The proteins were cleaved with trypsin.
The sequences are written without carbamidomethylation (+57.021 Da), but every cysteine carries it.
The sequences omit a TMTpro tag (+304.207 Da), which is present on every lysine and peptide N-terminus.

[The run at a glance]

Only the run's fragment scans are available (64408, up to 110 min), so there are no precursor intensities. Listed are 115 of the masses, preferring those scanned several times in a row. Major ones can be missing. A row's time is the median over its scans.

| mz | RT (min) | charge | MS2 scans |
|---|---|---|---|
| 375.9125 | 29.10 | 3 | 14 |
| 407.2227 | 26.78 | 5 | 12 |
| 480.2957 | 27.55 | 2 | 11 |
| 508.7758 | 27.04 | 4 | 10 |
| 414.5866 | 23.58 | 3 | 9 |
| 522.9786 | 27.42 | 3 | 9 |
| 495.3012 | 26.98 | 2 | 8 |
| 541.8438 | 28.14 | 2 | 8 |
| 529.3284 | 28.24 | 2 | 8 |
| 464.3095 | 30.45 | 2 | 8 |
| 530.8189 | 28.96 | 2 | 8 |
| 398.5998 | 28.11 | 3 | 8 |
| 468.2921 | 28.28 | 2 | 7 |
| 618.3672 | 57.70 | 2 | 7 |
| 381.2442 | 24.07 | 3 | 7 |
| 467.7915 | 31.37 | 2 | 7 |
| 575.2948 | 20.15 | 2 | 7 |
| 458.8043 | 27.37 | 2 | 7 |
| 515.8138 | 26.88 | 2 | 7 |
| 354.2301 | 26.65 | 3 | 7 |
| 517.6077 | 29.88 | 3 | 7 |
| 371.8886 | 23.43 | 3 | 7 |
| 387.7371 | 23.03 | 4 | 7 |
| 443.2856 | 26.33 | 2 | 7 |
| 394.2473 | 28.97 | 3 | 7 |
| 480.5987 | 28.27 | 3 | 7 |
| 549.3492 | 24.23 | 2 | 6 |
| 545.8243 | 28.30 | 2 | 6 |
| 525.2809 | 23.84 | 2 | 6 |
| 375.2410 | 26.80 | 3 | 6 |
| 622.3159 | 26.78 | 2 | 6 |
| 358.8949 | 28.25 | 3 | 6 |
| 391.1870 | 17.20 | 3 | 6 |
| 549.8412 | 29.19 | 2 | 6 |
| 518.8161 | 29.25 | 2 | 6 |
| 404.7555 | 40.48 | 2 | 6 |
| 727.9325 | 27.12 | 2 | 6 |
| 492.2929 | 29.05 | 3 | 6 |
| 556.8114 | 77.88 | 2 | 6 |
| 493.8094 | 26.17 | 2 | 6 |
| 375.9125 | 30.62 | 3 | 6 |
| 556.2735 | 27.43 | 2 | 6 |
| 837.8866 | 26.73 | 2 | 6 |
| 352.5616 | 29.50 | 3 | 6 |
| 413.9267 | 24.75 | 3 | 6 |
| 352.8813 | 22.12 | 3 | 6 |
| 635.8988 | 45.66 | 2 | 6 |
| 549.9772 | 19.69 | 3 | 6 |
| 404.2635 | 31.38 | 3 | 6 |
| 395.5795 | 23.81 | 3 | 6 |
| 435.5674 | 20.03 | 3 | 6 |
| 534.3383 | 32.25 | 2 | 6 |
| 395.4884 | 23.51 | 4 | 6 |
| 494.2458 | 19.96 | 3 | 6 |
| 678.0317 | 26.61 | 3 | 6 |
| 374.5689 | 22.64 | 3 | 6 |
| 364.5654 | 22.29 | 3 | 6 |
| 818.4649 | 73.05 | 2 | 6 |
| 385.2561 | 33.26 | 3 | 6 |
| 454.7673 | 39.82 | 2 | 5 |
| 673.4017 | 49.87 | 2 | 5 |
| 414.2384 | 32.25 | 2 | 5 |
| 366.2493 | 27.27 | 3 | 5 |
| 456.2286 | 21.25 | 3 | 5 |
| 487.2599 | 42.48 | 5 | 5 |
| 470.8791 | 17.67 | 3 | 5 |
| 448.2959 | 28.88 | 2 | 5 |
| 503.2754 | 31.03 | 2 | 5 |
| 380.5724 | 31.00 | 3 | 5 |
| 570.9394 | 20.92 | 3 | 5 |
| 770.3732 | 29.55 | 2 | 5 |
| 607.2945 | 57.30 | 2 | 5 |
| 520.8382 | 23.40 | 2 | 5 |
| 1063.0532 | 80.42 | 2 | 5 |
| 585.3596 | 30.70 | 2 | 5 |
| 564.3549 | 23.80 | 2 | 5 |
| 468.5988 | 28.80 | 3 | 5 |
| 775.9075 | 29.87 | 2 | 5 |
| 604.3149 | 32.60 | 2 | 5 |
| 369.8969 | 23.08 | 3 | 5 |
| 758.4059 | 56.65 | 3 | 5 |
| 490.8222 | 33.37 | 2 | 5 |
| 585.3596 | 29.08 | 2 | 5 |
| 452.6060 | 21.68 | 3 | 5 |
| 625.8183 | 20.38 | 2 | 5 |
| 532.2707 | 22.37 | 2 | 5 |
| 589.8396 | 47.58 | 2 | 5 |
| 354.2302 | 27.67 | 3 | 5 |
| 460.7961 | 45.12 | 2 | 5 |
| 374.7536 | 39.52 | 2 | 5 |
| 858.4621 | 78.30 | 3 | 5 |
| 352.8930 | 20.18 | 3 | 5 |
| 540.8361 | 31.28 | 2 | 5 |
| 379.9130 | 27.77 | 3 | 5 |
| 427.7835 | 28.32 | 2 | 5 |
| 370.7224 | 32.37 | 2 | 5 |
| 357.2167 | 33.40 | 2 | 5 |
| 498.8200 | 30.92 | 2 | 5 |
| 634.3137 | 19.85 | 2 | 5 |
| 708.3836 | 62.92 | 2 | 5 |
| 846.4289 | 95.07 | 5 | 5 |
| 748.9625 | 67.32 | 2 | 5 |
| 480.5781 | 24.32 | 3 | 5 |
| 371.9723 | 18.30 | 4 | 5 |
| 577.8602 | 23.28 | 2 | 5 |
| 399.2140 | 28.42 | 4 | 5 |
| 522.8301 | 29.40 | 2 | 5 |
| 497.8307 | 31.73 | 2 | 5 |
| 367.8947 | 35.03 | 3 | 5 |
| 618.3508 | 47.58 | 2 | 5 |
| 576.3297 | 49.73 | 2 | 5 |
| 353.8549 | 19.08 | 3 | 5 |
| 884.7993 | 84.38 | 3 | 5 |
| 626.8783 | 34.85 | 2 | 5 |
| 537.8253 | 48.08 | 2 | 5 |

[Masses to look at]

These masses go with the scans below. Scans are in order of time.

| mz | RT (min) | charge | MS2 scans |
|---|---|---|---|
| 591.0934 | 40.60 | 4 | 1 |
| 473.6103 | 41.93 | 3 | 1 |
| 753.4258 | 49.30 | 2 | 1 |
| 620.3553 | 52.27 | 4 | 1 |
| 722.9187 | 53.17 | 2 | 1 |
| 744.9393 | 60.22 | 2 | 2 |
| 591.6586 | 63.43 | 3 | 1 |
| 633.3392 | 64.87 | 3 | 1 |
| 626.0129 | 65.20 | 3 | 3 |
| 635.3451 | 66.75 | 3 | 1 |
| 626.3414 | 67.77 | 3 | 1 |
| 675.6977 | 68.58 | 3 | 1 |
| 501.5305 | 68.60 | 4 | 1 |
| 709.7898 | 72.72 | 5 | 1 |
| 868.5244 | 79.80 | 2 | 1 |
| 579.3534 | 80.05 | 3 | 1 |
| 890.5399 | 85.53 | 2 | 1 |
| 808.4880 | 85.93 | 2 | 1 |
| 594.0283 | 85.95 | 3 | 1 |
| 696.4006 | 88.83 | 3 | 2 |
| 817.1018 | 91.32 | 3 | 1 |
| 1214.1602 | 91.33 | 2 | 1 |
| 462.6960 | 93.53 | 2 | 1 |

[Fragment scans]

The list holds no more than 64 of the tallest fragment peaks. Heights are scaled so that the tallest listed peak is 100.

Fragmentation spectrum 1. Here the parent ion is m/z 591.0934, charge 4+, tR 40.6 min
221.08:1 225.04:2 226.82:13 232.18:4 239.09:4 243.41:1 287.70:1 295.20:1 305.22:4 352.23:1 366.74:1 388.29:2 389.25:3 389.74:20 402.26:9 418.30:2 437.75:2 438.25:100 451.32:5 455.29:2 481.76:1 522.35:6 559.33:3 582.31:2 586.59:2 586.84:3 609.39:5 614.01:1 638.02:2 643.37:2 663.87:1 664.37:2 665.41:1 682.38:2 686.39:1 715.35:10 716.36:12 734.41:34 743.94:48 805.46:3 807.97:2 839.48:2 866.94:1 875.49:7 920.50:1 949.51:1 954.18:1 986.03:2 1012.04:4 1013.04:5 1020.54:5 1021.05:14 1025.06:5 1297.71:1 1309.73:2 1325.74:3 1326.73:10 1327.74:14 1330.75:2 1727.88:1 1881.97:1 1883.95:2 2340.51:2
Putative peptide: LREGN[Deamidated]SAGKETSAK [very high]
Peak labels:
y1 +K 451.32
y2 +A 522.35
y3 +S 609.39
y5 +ET 839.48
y9++ 743.94
b1 +L 418.30
b2++ +R 287.70
b3++ +E 352.23
b5 +GN[Deamidated] 875.49
b5++ 438.25
b6++ +S 481.76
b12++ 920.50
b12+++ 614.01
parent-H2O++++ 586.59
parent-NH3++++ 586.84
cleaved tag 305.22

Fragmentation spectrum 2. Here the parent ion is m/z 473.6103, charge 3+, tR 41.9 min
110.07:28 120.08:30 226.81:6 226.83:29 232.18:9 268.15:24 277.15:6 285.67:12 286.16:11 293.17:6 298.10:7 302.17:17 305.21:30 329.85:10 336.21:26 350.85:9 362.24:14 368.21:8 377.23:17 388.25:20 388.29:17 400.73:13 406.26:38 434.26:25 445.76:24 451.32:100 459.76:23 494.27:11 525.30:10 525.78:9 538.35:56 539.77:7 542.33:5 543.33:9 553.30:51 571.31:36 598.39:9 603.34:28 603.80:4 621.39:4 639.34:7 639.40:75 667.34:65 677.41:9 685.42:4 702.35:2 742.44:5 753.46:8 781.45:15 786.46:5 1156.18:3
Putative peptide: TM[Oxidation]NITSK [very high]
Peak labels:
y1 +K 451.32
y2 +S 538.35
y3 +T 639.40
b1 +T 406.26
b2 +M[Oxidation] 553.30
b3 +N 667.34
y3-H2O 621.39
b3-CH4SO 603.34
a2 525.30
a3 639.34
cleaved tag 305.21

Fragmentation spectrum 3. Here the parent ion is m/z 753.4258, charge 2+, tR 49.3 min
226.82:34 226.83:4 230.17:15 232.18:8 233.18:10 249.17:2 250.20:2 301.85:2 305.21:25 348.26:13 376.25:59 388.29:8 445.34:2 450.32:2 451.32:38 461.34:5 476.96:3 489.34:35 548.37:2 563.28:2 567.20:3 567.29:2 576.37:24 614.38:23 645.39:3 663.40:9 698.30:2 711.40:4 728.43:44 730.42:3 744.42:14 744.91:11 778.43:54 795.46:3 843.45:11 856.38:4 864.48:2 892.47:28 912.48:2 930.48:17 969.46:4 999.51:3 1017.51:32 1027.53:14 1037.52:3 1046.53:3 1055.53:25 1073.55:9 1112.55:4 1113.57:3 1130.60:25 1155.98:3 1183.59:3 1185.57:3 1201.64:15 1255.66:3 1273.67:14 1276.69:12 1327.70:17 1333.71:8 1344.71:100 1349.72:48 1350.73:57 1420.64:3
Putative peptide: ALSSDNYK [very high]
Peak labels:
y1 +K 451.32
y2 +Y 614.38
y3 +N 728.43
y4 +D 843.45
y5 +S 930.48
y6 +S 1017.51
y7 +L 1130.60
b1 +A 376.25
b2 +L 489.34
b3 +S 576.37
b4 +S 663.40
b5 +D 778.43
b6 +N 892.47
b7 +Y 1055.53
y3-NH3 711.40
y5-H2O 912.48
y6-H2O 999.51
y7-NH3 1113.57
b4-H2O 645.39
b7-H2O 1037.52
a1 348.26
a2 461.34
a3 548.37
a6 864.48
a7 1027.53
parent-H2O++ 744.42
parent-NH3++ 744.91
cleaved tag 305.21

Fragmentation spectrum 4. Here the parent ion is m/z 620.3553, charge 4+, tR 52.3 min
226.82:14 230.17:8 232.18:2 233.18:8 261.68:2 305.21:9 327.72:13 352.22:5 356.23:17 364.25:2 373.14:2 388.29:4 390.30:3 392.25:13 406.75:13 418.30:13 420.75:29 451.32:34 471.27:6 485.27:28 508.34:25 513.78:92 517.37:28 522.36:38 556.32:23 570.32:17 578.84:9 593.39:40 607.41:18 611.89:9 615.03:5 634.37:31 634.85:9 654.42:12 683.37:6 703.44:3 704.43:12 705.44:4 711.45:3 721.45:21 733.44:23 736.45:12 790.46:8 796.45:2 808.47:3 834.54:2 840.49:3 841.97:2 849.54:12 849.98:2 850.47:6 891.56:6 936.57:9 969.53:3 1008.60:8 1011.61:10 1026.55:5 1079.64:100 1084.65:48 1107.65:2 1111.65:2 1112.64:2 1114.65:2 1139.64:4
Putative peptide: unidentified

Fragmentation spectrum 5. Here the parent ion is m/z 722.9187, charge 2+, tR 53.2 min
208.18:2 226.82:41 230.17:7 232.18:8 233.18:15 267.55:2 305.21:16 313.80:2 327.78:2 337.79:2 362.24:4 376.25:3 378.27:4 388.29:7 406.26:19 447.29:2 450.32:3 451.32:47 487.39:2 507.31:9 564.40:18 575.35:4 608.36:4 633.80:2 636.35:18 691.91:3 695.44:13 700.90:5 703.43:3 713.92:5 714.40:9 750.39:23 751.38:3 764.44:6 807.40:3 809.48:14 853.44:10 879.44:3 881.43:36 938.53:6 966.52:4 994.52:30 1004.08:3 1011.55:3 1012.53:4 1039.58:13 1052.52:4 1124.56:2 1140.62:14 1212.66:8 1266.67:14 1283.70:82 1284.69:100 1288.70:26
Putative peptide: TTENMLK [very high]
Peak labels:
y1 +K 451.32
y2 +L 564.40
y3 +M 695.44
y4 +N 809.48
y5 +E 938.53
y6 +T 1039.58
b1 +T 406.26
b2 +T 507.31
b3 +E 636.35
b4 +N 750.39
b5 +M 881.43
b6 +L 994.52
a1 378.27
a3 608.36
a5 853.44
a6 966.52
parent-H2O++ 713.92
parent-NH3++ 714.40
cleaved tag 305.21

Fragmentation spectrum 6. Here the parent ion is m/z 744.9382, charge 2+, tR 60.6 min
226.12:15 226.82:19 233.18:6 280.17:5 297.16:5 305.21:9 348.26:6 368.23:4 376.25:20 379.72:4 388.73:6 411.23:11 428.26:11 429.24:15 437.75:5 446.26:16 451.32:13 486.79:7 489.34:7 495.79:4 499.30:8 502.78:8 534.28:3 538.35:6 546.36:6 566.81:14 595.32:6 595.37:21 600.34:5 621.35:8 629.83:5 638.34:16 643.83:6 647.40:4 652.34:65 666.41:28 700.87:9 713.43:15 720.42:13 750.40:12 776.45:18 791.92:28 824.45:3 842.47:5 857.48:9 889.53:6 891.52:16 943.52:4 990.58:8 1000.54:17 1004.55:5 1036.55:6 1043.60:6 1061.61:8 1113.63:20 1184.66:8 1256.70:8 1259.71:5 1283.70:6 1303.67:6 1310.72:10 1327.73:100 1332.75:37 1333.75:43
Putative peptide: ALGTQ[Deamidated]ITAPVGR [very high]
Peak labels:
y4 428.26
y5 +A 499.30
y6 +T 600.34
y7 +I 713.43
y8 +Q[Deamidated] 842.47
y9 +T 943.52
y10 +G 1000.54
y11 +L 1113.63
b1 +A 376.25
b2 +L 489.34
b3 +G 546.36
b4 +T 647.40
b5 +Q[Deamidated] 776.45
b6 +I 889.53
b7 +T 990.58
b8 +A 1061.61
y4-NH3 411.23
b8-H2O 1043.60
a1 348.26
cleaved tag 305.21

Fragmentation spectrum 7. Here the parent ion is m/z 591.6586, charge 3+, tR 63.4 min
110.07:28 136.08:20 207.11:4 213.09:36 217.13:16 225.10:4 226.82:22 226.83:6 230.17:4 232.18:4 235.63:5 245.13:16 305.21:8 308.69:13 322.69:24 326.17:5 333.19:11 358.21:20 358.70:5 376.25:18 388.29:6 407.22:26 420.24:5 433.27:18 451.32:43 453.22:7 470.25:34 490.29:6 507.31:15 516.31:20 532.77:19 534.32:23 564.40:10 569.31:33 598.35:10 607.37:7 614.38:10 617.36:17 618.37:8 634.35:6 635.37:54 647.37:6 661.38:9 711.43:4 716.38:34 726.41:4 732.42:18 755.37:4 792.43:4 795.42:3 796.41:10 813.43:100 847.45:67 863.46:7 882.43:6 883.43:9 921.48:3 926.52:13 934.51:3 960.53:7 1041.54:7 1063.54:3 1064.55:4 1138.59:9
Putative peptide: AGTTPDLPFVHSAR [very high]
Peak labels:
y3 +SAR 333.19
y4 +H 470.25
y4++ 235.63
y5 +V 569.31
y6 +F 716.38
y6++ 358.70
y7 +P 813.43
y7++ 407.22
y8 +L 926.52
y9 +D 1041.54
y10 +P 1138.59
b1 +A 376.25
b2 +G 433.27
b3 +T 534.32
b4 +T 635.37
b5 +P 732.42
b6 +D 847.45
b7 +L 960.53
y4-NH3 453.22
y7-H2O 795.42
y7-NH3 796.41
b3-H2O 516.31
b4-H2O 617.36
a4 607.37
int. PD 213.09
int. PF-CO 217.13
int. HS 225.10
int. PF 245.13
int. PDL 326.17
Imm-H 110.07
cleaved tag 305.21

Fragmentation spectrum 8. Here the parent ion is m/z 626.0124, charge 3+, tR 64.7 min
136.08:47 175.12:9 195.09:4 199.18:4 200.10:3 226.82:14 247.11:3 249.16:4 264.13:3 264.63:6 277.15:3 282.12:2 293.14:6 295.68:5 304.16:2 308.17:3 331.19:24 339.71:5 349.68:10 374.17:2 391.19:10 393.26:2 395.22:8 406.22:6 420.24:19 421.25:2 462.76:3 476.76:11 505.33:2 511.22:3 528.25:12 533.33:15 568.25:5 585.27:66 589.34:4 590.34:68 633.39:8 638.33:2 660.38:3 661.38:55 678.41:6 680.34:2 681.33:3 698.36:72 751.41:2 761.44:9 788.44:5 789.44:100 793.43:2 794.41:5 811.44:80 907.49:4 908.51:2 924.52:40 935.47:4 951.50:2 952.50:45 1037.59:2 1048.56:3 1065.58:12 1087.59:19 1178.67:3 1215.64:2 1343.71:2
Putative peptide: DIGAQYIIIGHSER [very high]
Peak labels:
y1 +R 175.12
y2 +E 304.16
y3 +S 391.19
y4 +H 528.25
y4++ 264.63
y5 +G 585.27
y5++ 293.14
y6 +I 698.36
y6++ 349.68
y7 +I 811.44
y7++ 406.22
y8 +I 924.52
y8++ 462.76
y9 +Y 1087.59
y10 +Q 1215.64
y12 +GA 1343.71
b1 +D 420.24
b2 +I 533.33
b3 +G 590.34
b4 +A 661.38
b5 +Q 789.44
b6 +Y 952.50
b7 +I 1065.58
b8 +I 1178.67
y3-NH3 374.17
y4-NH3 511.22
y5-NH3 568.25
y6-H2O 680.34
y6-NH3 681.33
y7-H2O 793.43
y7-NH3 794.41
b6-NH3 935.47
b7-NH3 1048.56
a2 505.33
a4 633.39
a5 761.44
a7 1037.59
int. GH 195.09
int. AQ 200.10
int. YI-CO 249.16
int. YI 277.15
int. GHS 282.12
int. IGH 308.17
Imm-Y 136.08

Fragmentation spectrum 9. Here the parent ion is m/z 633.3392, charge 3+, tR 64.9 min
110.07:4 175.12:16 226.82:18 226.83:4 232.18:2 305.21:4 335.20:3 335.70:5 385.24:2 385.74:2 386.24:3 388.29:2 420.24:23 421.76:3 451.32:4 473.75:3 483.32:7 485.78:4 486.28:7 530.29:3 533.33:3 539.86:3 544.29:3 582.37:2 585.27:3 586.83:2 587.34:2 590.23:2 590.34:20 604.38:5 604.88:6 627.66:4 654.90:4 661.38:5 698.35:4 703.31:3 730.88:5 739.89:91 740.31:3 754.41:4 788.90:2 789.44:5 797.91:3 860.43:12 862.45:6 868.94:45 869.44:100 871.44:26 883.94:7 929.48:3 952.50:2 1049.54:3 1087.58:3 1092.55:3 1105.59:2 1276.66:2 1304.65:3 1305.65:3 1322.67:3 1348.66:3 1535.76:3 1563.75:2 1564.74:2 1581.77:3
Putative peptide: not identified

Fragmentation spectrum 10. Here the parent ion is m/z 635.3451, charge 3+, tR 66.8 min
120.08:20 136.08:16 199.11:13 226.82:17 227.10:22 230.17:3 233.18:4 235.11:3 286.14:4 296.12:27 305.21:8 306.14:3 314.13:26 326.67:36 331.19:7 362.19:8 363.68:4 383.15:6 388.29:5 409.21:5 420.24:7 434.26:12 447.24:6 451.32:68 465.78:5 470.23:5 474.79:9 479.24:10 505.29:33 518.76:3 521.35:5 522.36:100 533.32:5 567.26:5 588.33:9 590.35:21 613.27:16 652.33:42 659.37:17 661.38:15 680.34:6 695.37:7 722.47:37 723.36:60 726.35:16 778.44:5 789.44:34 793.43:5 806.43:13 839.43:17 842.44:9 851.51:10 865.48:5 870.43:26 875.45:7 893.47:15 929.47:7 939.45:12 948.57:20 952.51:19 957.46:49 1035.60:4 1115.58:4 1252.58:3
Compared with scan 8, this peptide measures about 28.00 Da heavier. The peaks in common include scan 8's b1, b2, b3, b4, b5 and b6. Moved by the same mass, divided by the ion's charge: scan 8's y5 to 613.27, y6 to 726.35, y6++ to 363.68, y7 to 839.43, y9 to 1115.58.
Putative peptide: DIGAQYIIIGHS[Formyl]ER [high]
Peak labels:
y5 613.27
y6 +I 726.35
y6++ 363.68
y7 +I 839.43
y9 +YI 1115.58
b1 +D 420.24
b2 +I 533.32
b3 +G 590.35
b4 +A 661.38
b5 +Q 789.44
b6 +Y 952.51
Imm-Y 136.08
cleaved tag 305.21

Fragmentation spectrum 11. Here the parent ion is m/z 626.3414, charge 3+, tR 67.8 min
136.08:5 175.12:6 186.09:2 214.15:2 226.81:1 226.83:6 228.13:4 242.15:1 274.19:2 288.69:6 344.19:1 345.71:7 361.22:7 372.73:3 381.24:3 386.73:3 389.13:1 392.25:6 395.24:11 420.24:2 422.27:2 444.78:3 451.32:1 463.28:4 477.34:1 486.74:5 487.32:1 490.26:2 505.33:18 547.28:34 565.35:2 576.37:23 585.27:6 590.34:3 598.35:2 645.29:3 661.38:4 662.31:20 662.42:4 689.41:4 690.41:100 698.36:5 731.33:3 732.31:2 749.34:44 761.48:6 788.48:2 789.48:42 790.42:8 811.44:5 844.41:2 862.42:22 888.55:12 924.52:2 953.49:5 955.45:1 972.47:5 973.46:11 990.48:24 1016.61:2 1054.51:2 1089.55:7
Relative to scan 8, the neutral mass is about 0.99 Da heavier. Shared peaks include that scan's b1, b3, b4, y1, y5, y6, y7 and y8. Shifted by that mass: that scan's b5 to 790.42, b6 to 953.49.
Putative peptide: DIGAQ[Deamidated]YIIIGHSER [high]
Peak labels:
y1 +R 175.12
y5 585.27
y6 +I 698.36
y7 +I 811.44
y8 +I 924.52
b1 +D 420.24
b3 +IG 590.34
b4 +A 661.38
b5 +Q[Deamidated] 790.42
b6 +Y 953.49
a1 392.25
a2 505.33
Imm-Y 136.08

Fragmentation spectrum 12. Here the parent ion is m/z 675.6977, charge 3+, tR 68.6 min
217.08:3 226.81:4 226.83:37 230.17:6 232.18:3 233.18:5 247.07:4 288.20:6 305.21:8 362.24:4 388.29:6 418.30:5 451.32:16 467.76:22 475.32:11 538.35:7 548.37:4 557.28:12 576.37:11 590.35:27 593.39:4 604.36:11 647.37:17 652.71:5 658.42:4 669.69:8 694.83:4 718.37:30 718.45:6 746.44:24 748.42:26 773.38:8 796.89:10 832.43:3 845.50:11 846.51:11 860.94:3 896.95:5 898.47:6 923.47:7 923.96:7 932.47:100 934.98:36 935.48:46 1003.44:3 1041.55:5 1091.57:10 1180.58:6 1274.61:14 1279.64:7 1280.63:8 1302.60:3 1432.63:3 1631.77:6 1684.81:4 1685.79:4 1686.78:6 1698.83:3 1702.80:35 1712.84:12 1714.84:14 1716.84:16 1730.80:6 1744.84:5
Putative peptide: not identified

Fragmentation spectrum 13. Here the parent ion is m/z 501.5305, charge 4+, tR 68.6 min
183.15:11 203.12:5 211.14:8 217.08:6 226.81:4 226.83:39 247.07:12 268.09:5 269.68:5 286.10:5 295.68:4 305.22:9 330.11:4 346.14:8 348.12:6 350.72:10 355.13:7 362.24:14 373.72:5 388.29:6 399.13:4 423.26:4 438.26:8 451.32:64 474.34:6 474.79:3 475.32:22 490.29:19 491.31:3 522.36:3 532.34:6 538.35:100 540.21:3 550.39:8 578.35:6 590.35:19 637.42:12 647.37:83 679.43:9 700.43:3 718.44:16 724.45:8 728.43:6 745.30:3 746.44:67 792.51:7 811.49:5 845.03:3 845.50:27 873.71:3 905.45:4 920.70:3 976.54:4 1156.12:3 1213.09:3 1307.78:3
Putative peptide: GLDGVVMDTSSVSK [very high]
Peak labels:
y1 +K 451.32
y2 +S 538.35
y2++ 269.68
y3 +V 637.42
y4 +S 724.45
y5 +S 811.49
b1 +G 362.24
b2 +L 475.32
b3 +D 590.35
b4 +G 647.37
b5 +V 746.44
b6 +V 845.50
b7 +M 976.54
b5-H2O 728.43
a5 718.44
int. DT 217.08
int. MD 247.07
int. MDT-H2O 330.11
int. VMD 346.14
int. MDT 348.12
cleaved tag 305.22

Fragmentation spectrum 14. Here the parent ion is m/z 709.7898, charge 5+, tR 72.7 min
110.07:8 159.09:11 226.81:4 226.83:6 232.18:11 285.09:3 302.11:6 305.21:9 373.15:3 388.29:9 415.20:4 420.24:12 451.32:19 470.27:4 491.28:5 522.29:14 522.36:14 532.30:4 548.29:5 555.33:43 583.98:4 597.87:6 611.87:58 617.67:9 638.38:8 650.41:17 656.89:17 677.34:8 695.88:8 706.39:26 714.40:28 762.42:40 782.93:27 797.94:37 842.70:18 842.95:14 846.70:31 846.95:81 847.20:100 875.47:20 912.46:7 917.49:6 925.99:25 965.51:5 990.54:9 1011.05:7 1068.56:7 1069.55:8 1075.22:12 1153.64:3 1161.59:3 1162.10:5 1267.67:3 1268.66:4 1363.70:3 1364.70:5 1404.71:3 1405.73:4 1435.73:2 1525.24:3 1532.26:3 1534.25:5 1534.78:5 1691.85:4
Putative peptide: DAGEKLWDAVTGQHDKDDQAK at M+1 [very high]
Peak labels:
y1 +K 451.32
y2 +A 522.36
y3 +Q 650.41
y6++ +KDD 656.89
y7++ +D 714.40
y8++ +H 782.93
y8+++ 522.29
y10++ +GQ 875.47
y10+++ 583.98
y11++ +T 925.99
y11+++ 617.67
y13++ +AV 1011.05
y14++ +D 1068.56
y15++ +W 1161.59
b1 +D 420.24
b2 +A 491.28
b3 +G 548.29
b4 +E 677.34
b5++ +K 555.33
b6++ +L 611.87
b8++ +WD 762.42
b9++ +A 797.94
b13++ 990.54
b14+++ +H 706.39
b18+++ 965.51
int. WD 302.11
int. WDA 373.15
int. LWD 415.20
Imm-H 110.07
Imm-W 159.09
cleaved tag 305.21
y15++ M+1 1162.10

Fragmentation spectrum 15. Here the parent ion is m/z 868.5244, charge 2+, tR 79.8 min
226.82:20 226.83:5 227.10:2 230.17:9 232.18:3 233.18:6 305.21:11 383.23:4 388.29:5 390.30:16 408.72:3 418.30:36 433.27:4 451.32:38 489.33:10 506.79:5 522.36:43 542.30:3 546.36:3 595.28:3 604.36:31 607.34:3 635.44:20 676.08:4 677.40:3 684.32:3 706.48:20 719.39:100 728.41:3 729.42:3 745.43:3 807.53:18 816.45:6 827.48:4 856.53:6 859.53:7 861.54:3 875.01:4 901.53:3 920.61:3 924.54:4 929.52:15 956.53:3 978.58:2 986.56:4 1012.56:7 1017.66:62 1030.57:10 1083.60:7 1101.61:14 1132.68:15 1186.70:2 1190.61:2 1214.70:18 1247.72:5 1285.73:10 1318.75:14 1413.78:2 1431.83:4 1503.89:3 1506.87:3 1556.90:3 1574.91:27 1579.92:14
Putative peptide: IADDPLTAIAK [very high]
Peak labels:
y1 +K 451.32
y2 +A 522.36
y3 +I 635.44
y4 +A 706.48
y5 +T 807.53
y6 +L 920.61
y7 +P 1017.66
y8 +D 1132.68
y9 +D 1247.72
y10 +A 1318.75
b1 +I 418.30
b2 +A 489.33
b3 +D 604.36
b4 +D 719.39
b5 +P 816.45
b6 +L 929.52
b7 +T 1030.57
b8 +A 1101.61
b9 +I 1214.70
b10 +A 1285.73
b7-H2O 1012.56
b8-H2O 1083.60
a1 390.30
a6 901.53
a9 1186.70
parent-H2O++ 859.53
int. PLTA 383.23
cleaved tag 305.21

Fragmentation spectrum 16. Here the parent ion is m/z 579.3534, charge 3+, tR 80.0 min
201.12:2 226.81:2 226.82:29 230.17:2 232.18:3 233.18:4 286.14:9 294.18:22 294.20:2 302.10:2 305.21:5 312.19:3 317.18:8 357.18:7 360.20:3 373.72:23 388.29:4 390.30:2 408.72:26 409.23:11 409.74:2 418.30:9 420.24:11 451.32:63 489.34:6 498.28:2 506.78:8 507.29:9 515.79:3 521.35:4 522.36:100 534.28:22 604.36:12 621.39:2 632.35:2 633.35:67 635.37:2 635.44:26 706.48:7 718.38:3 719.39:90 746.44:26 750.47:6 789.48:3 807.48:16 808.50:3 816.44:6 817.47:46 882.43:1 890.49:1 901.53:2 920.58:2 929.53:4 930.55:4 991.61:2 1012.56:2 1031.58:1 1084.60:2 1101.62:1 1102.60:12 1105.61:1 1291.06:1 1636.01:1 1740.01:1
Same neutral mass as scan 15, in a different charge state and at about the same time. The peaks in common include scan 15's b4, b5, b6, b8, y1, y2, y3 and y4.
Putative peptide: IADDPLTAIAK [very high]
Peak labels:
y1 +K 451.32
y2 +A 522.36
y3 +I 635.44
y4 +A 706.48
b1 +I 418.30
b2 +A 489.34
b3 +D 604.36
b4 +D 719.39
b5 +P 816.44
b6 +L 929.53
b8 +TA 1101.62
b7-H2O 1012.56
a1 390.30
a6 901.53
int. PLT-H2O 294.18
int. ADD 302.10
int. PLT 312.19
cleaved tag 305.21

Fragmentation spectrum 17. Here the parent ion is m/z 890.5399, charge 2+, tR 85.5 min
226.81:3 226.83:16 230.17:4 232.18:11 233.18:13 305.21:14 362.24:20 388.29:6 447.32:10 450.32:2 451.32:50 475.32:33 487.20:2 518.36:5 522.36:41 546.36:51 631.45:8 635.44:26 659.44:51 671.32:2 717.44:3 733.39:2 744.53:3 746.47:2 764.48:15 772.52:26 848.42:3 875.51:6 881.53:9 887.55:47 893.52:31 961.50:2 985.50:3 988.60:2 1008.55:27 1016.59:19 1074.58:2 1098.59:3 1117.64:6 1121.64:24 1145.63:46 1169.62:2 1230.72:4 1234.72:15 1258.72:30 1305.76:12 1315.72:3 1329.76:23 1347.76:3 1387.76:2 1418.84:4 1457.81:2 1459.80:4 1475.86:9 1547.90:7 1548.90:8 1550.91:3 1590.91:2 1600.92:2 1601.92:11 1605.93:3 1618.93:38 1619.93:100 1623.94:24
Putative peptide: GLALLDEELAK [very high]
Peak labels:
y1 +K 451.32
y2 +A 522.36
y3 +L 635.44
y4 +E 764.48
y5 +E 893.52
y6 +D 1008.55
y7 +L 1121.64
y8 +L 1234.72
y9 +A 1305.76
y10 +L 1418.84
b1 +G 362.24
b2 +L 475.32
b3 +A 546.36
b4 +L 659.44
b5 +L 772.52
b6 +D 887.55
b7 +E 1016.59
b8 +E 1145.63
b9 +L 1258.72
b10 +A 1329.76
y4-H2O 746.47
y5-H2O 875.51
a2 447.32
a3 518.36
a4 631.45
a5 744.53
a7 988.60
a8 1117.64
a9 1230.72
parent-H2O++ 881.53
int. LDEE 487.20
cleaved tag 305.21

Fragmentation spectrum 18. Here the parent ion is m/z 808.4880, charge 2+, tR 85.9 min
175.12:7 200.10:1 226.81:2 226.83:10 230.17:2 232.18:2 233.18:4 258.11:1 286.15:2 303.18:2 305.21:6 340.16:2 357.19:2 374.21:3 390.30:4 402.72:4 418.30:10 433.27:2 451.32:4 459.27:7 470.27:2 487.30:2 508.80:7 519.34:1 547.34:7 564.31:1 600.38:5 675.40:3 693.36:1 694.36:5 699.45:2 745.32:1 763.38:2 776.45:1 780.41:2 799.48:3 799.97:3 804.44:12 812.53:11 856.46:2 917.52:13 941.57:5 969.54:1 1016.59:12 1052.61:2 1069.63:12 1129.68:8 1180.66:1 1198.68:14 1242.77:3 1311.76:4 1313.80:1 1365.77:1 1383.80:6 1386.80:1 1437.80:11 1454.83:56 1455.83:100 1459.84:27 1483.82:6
Putative peptide: LEQELVLLAQR [very high]
Peak labels:
y1 +R 175.12
y2 +Q 303.18
y3 +A 374.21
y4 +L 487.30
y5 +L 600.38
y6 +V 699.45
y7 +L 812.53
y8 +E 941.57
y9 +Q 1069.63
y10 +E 1198.68
b1 +L 418.30
b2 +E 547.34
b3 +Q 675.40
b4 +E 804.44
b5 +L 917.52
b6 +V 1016.59
b7 +L 1129.68
b8 +L 1242.77
b9 +A 1313.80
y2-NH3 286.15
y3-NH3 357.19
y4-NH3 470.27
y9-NH3 1052.61
y10-H2O 1180.66
a1 390.30
a2 519.34
a4 776.45
parent-H2O++ 799.48
parent-NH3++ 799.97
cleaved tag 305.21

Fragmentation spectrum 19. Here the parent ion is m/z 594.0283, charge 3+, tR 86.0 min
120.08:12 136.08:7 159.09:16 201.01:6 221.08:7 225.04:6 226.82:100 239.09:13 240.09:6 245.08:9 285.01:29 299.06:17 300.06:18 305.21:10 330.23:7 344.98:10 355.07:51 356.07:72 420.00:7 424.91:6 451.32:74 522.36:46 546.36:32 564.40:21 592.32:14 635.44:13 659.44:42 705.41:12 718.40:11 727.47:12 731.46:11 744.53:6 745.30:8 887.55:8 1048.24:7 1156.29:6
The same neutral mass as scan 17, at another charge and at about the same time. The peaks in common include scan 17's b3, b4, b6, y1, y2 and y3.
Putative peptide: GLALLDEELAK [very high]
Peak labels:
y1 +K 451.32
y2 +A 522.36
y3 +L 635.44
b3 +GLA 546.36
b4 +L 659.44
b6 +LD 887.55
cleaved tag 305.21

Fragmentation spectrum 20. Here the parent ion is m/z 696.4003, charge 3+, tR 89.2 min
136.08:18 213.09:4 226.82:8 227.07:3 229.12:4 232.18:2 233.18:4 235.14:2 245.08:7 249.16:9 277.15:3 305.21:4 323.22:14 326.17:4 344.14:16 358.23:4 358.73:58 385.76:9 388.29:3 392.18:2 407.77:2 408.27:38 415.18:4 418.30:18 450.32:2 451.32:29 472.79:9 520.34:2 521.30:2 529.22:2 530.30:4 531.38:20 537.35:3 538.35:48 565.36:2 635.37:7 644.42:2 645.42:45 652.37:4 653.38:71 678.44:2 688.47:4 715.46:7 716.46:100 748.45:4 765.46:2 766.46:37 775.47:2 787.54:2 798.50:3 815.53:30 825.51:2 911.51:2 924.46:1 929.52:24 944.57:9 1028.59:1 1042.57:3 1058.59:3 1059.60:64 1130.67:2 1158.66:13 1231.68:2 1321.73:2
Putative peptide: LINAVQ[Deamidated]DVYLDSK [very high]
Peak labels:
y1 +K 451.32
y2 +S 538.35
y3 +D 653.38
y4 +L 766.46
y5 +Y 929.52
y6 +V 1028.59
b1 +L 418.30
b2 +I 531.38
b3 +N 645.42
b4 +A 716.46
b5 +V 815.53
b6 +Q[Deamidated] 944.57
b7 +D 1059.60
b8 +V 1158.66
b9 +Y 1321.73
y2-H2O 520.34
y3-H2O 635.37
y4-H2O 748.45
y5-H2O 911.51
b5-NH3 798.50
b7-NH3 1042.57
a4 688.47
a8 1130.67
int. VQ[Deamidated] 229.12
int. Q[Deamidated]D 245.08
int. YL-CO 249.16
int. YL 277.15
int. VQ[Deamidated]D 344.14
int. YLD 392.18
int. AVQ[Deamidated]D 415.18
Imm-Y 136.08
cleaved tag 305.21

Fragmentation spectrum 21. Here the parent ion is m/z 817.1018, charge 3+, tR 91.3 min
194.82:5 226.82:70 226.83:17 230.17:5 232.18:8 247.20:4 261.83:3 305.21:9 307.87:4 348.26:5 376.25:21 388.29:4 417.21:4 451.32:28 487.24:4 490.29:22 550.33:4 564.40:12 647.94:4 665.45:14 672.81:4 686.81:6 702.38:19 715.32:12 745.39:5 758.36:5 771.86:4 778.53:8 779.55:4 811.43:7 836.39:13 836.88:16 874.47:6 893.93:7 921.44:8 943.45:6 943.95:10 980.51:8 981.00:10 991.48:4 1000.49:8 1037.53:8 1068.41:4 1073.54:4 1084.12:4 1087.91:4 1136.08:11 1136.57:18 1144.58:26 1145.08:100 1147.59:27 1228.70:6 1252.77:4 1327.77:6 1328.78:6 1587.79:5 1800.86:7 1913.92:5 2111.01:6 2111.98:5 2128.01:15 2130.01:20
Putative peptide: ANPDMSAMVEGIELTLK + a sodium ion in place of a proton (+21.982 Da) (site open) [high]
Peak labels:
y1 +K 451.32
y2 +L 564.40
y3 +T 665.45
y4 +L 778.53
y8 1228.70
y9 +V 1327.77
y13++ 874.47
y15++ +PD 980.51
y16++ +N 1037.53
b1 +A 376.25
b2 +N 490.29
b4 +PD 702.38
b7 +MSA 991.48
a1 348.26
parent-NH3+++ 811.43
cleaved tag 305.21
y15++ M+1 981.00
y9 M+1 1328.78

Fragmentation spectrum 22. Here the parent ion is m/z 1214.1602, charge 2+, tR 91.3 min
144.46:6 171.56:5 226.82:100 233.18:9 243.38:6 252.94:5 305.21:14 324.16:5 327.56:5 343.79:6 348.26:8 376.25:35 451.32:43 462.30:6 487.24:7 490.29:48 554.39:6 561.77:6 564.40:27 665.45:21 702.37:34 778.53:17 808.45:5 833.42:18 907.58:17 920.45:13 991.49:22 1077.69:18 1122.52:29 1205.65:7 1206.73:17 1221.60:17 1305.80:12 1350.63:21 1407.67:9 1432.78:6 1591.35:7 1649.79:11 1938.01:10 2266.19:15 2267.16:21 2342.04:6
Against scan 21, this peptide measures about 21.98 Da lighter. Shared peaks include that scan's b1, b2, b4, b7, y1, y2, y3 and y4. Shifted by that mass: scan 21's y8 to 1206.73, y9 to 1305.80.
Putative peptide: ANPDMSAMVEGIELTLK [very high]
Peak labels:
y1 +K 451.32
y2 +L 564.40
y3 +T 665.45
y4 +L 778.53
y5 +E 907.58
y7 +GI 1077.69
y8 +E 1206.73
y9 +V 1305.80
y15 1938.01
b1 +A 376.25
b2 +N 490.29
b4 +PD 702.37
b5 +M 833.42
b6 +S 920.45
b7 +A 991.49
b8 +M 1122.52
b9 +V 1221.60
b10 +E 1350.63
b11 +G 1407.67
b13 +IE 1649.79
a1 348.26
a2 462.30
parent-NH3++ 1205.65
cleaved tag 305.21

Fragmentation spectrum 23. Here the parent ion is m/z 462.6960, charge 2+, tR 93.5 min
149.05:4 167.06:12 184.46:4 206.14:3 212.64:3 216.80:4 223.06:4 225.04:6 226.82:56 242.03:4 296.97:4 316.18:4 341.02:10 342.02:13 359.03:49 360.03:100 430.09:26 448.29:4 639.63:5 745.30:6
Putative peptide: no confident match

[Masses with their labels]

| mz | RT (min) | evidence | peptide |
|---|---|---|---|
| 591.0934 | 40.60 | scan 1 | LREGN[Deamidated]SAGKETSAK |
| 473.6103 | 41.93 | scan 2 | TM[Oxidation]NITSK |
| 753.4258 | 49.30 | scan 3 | ALSSDNYK |
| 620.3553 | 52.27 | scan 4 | no label |
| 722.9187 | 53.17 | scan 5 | TTENMLK |
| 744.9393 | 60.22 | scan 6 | ALGTQ[Deamidated]ITAPVGR |
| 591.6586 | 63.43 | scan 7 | AGTTPDLPFVHSAR |
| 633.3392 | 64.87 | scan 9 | no label |
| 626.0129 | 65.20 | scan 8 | DIGAQYIIIGHSER |
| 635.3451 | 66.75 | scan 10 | DIGAQYIIIGHS[Formyl]ER |
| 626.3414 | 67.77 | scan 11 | DIGAQ[Deamidated]YIIIGHSER |
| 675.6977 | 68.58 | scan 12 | no label |
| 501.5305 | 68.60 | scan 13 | GLDGVVMDTSSVSK |
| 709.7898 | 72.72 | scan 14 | DAGEKLWDAVTGQHDKDDQAK at M+1 |
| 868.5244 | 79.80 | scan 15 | IADDPLTAIAK |
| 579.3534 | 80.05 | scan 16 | IADDPLTAIAK |
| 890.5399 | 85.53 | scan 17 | GLALLDEELAK |
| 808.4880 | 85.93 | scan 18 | LEQELVLLAQR |
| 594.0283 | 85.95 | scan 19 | GLALLDEELAK |
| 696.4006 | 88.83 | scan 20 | LINAVQ[Deamidated]DVYLDSK |
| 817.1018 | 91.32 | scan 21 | ANPDMSAMVEGIELTLK with a sodium ion in place of a proton (+21.982 Da) (unlocalised) |
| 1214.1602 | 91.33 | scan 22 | ANPDMSAMVEGIELTLK |
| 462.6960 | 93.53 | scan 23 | no label |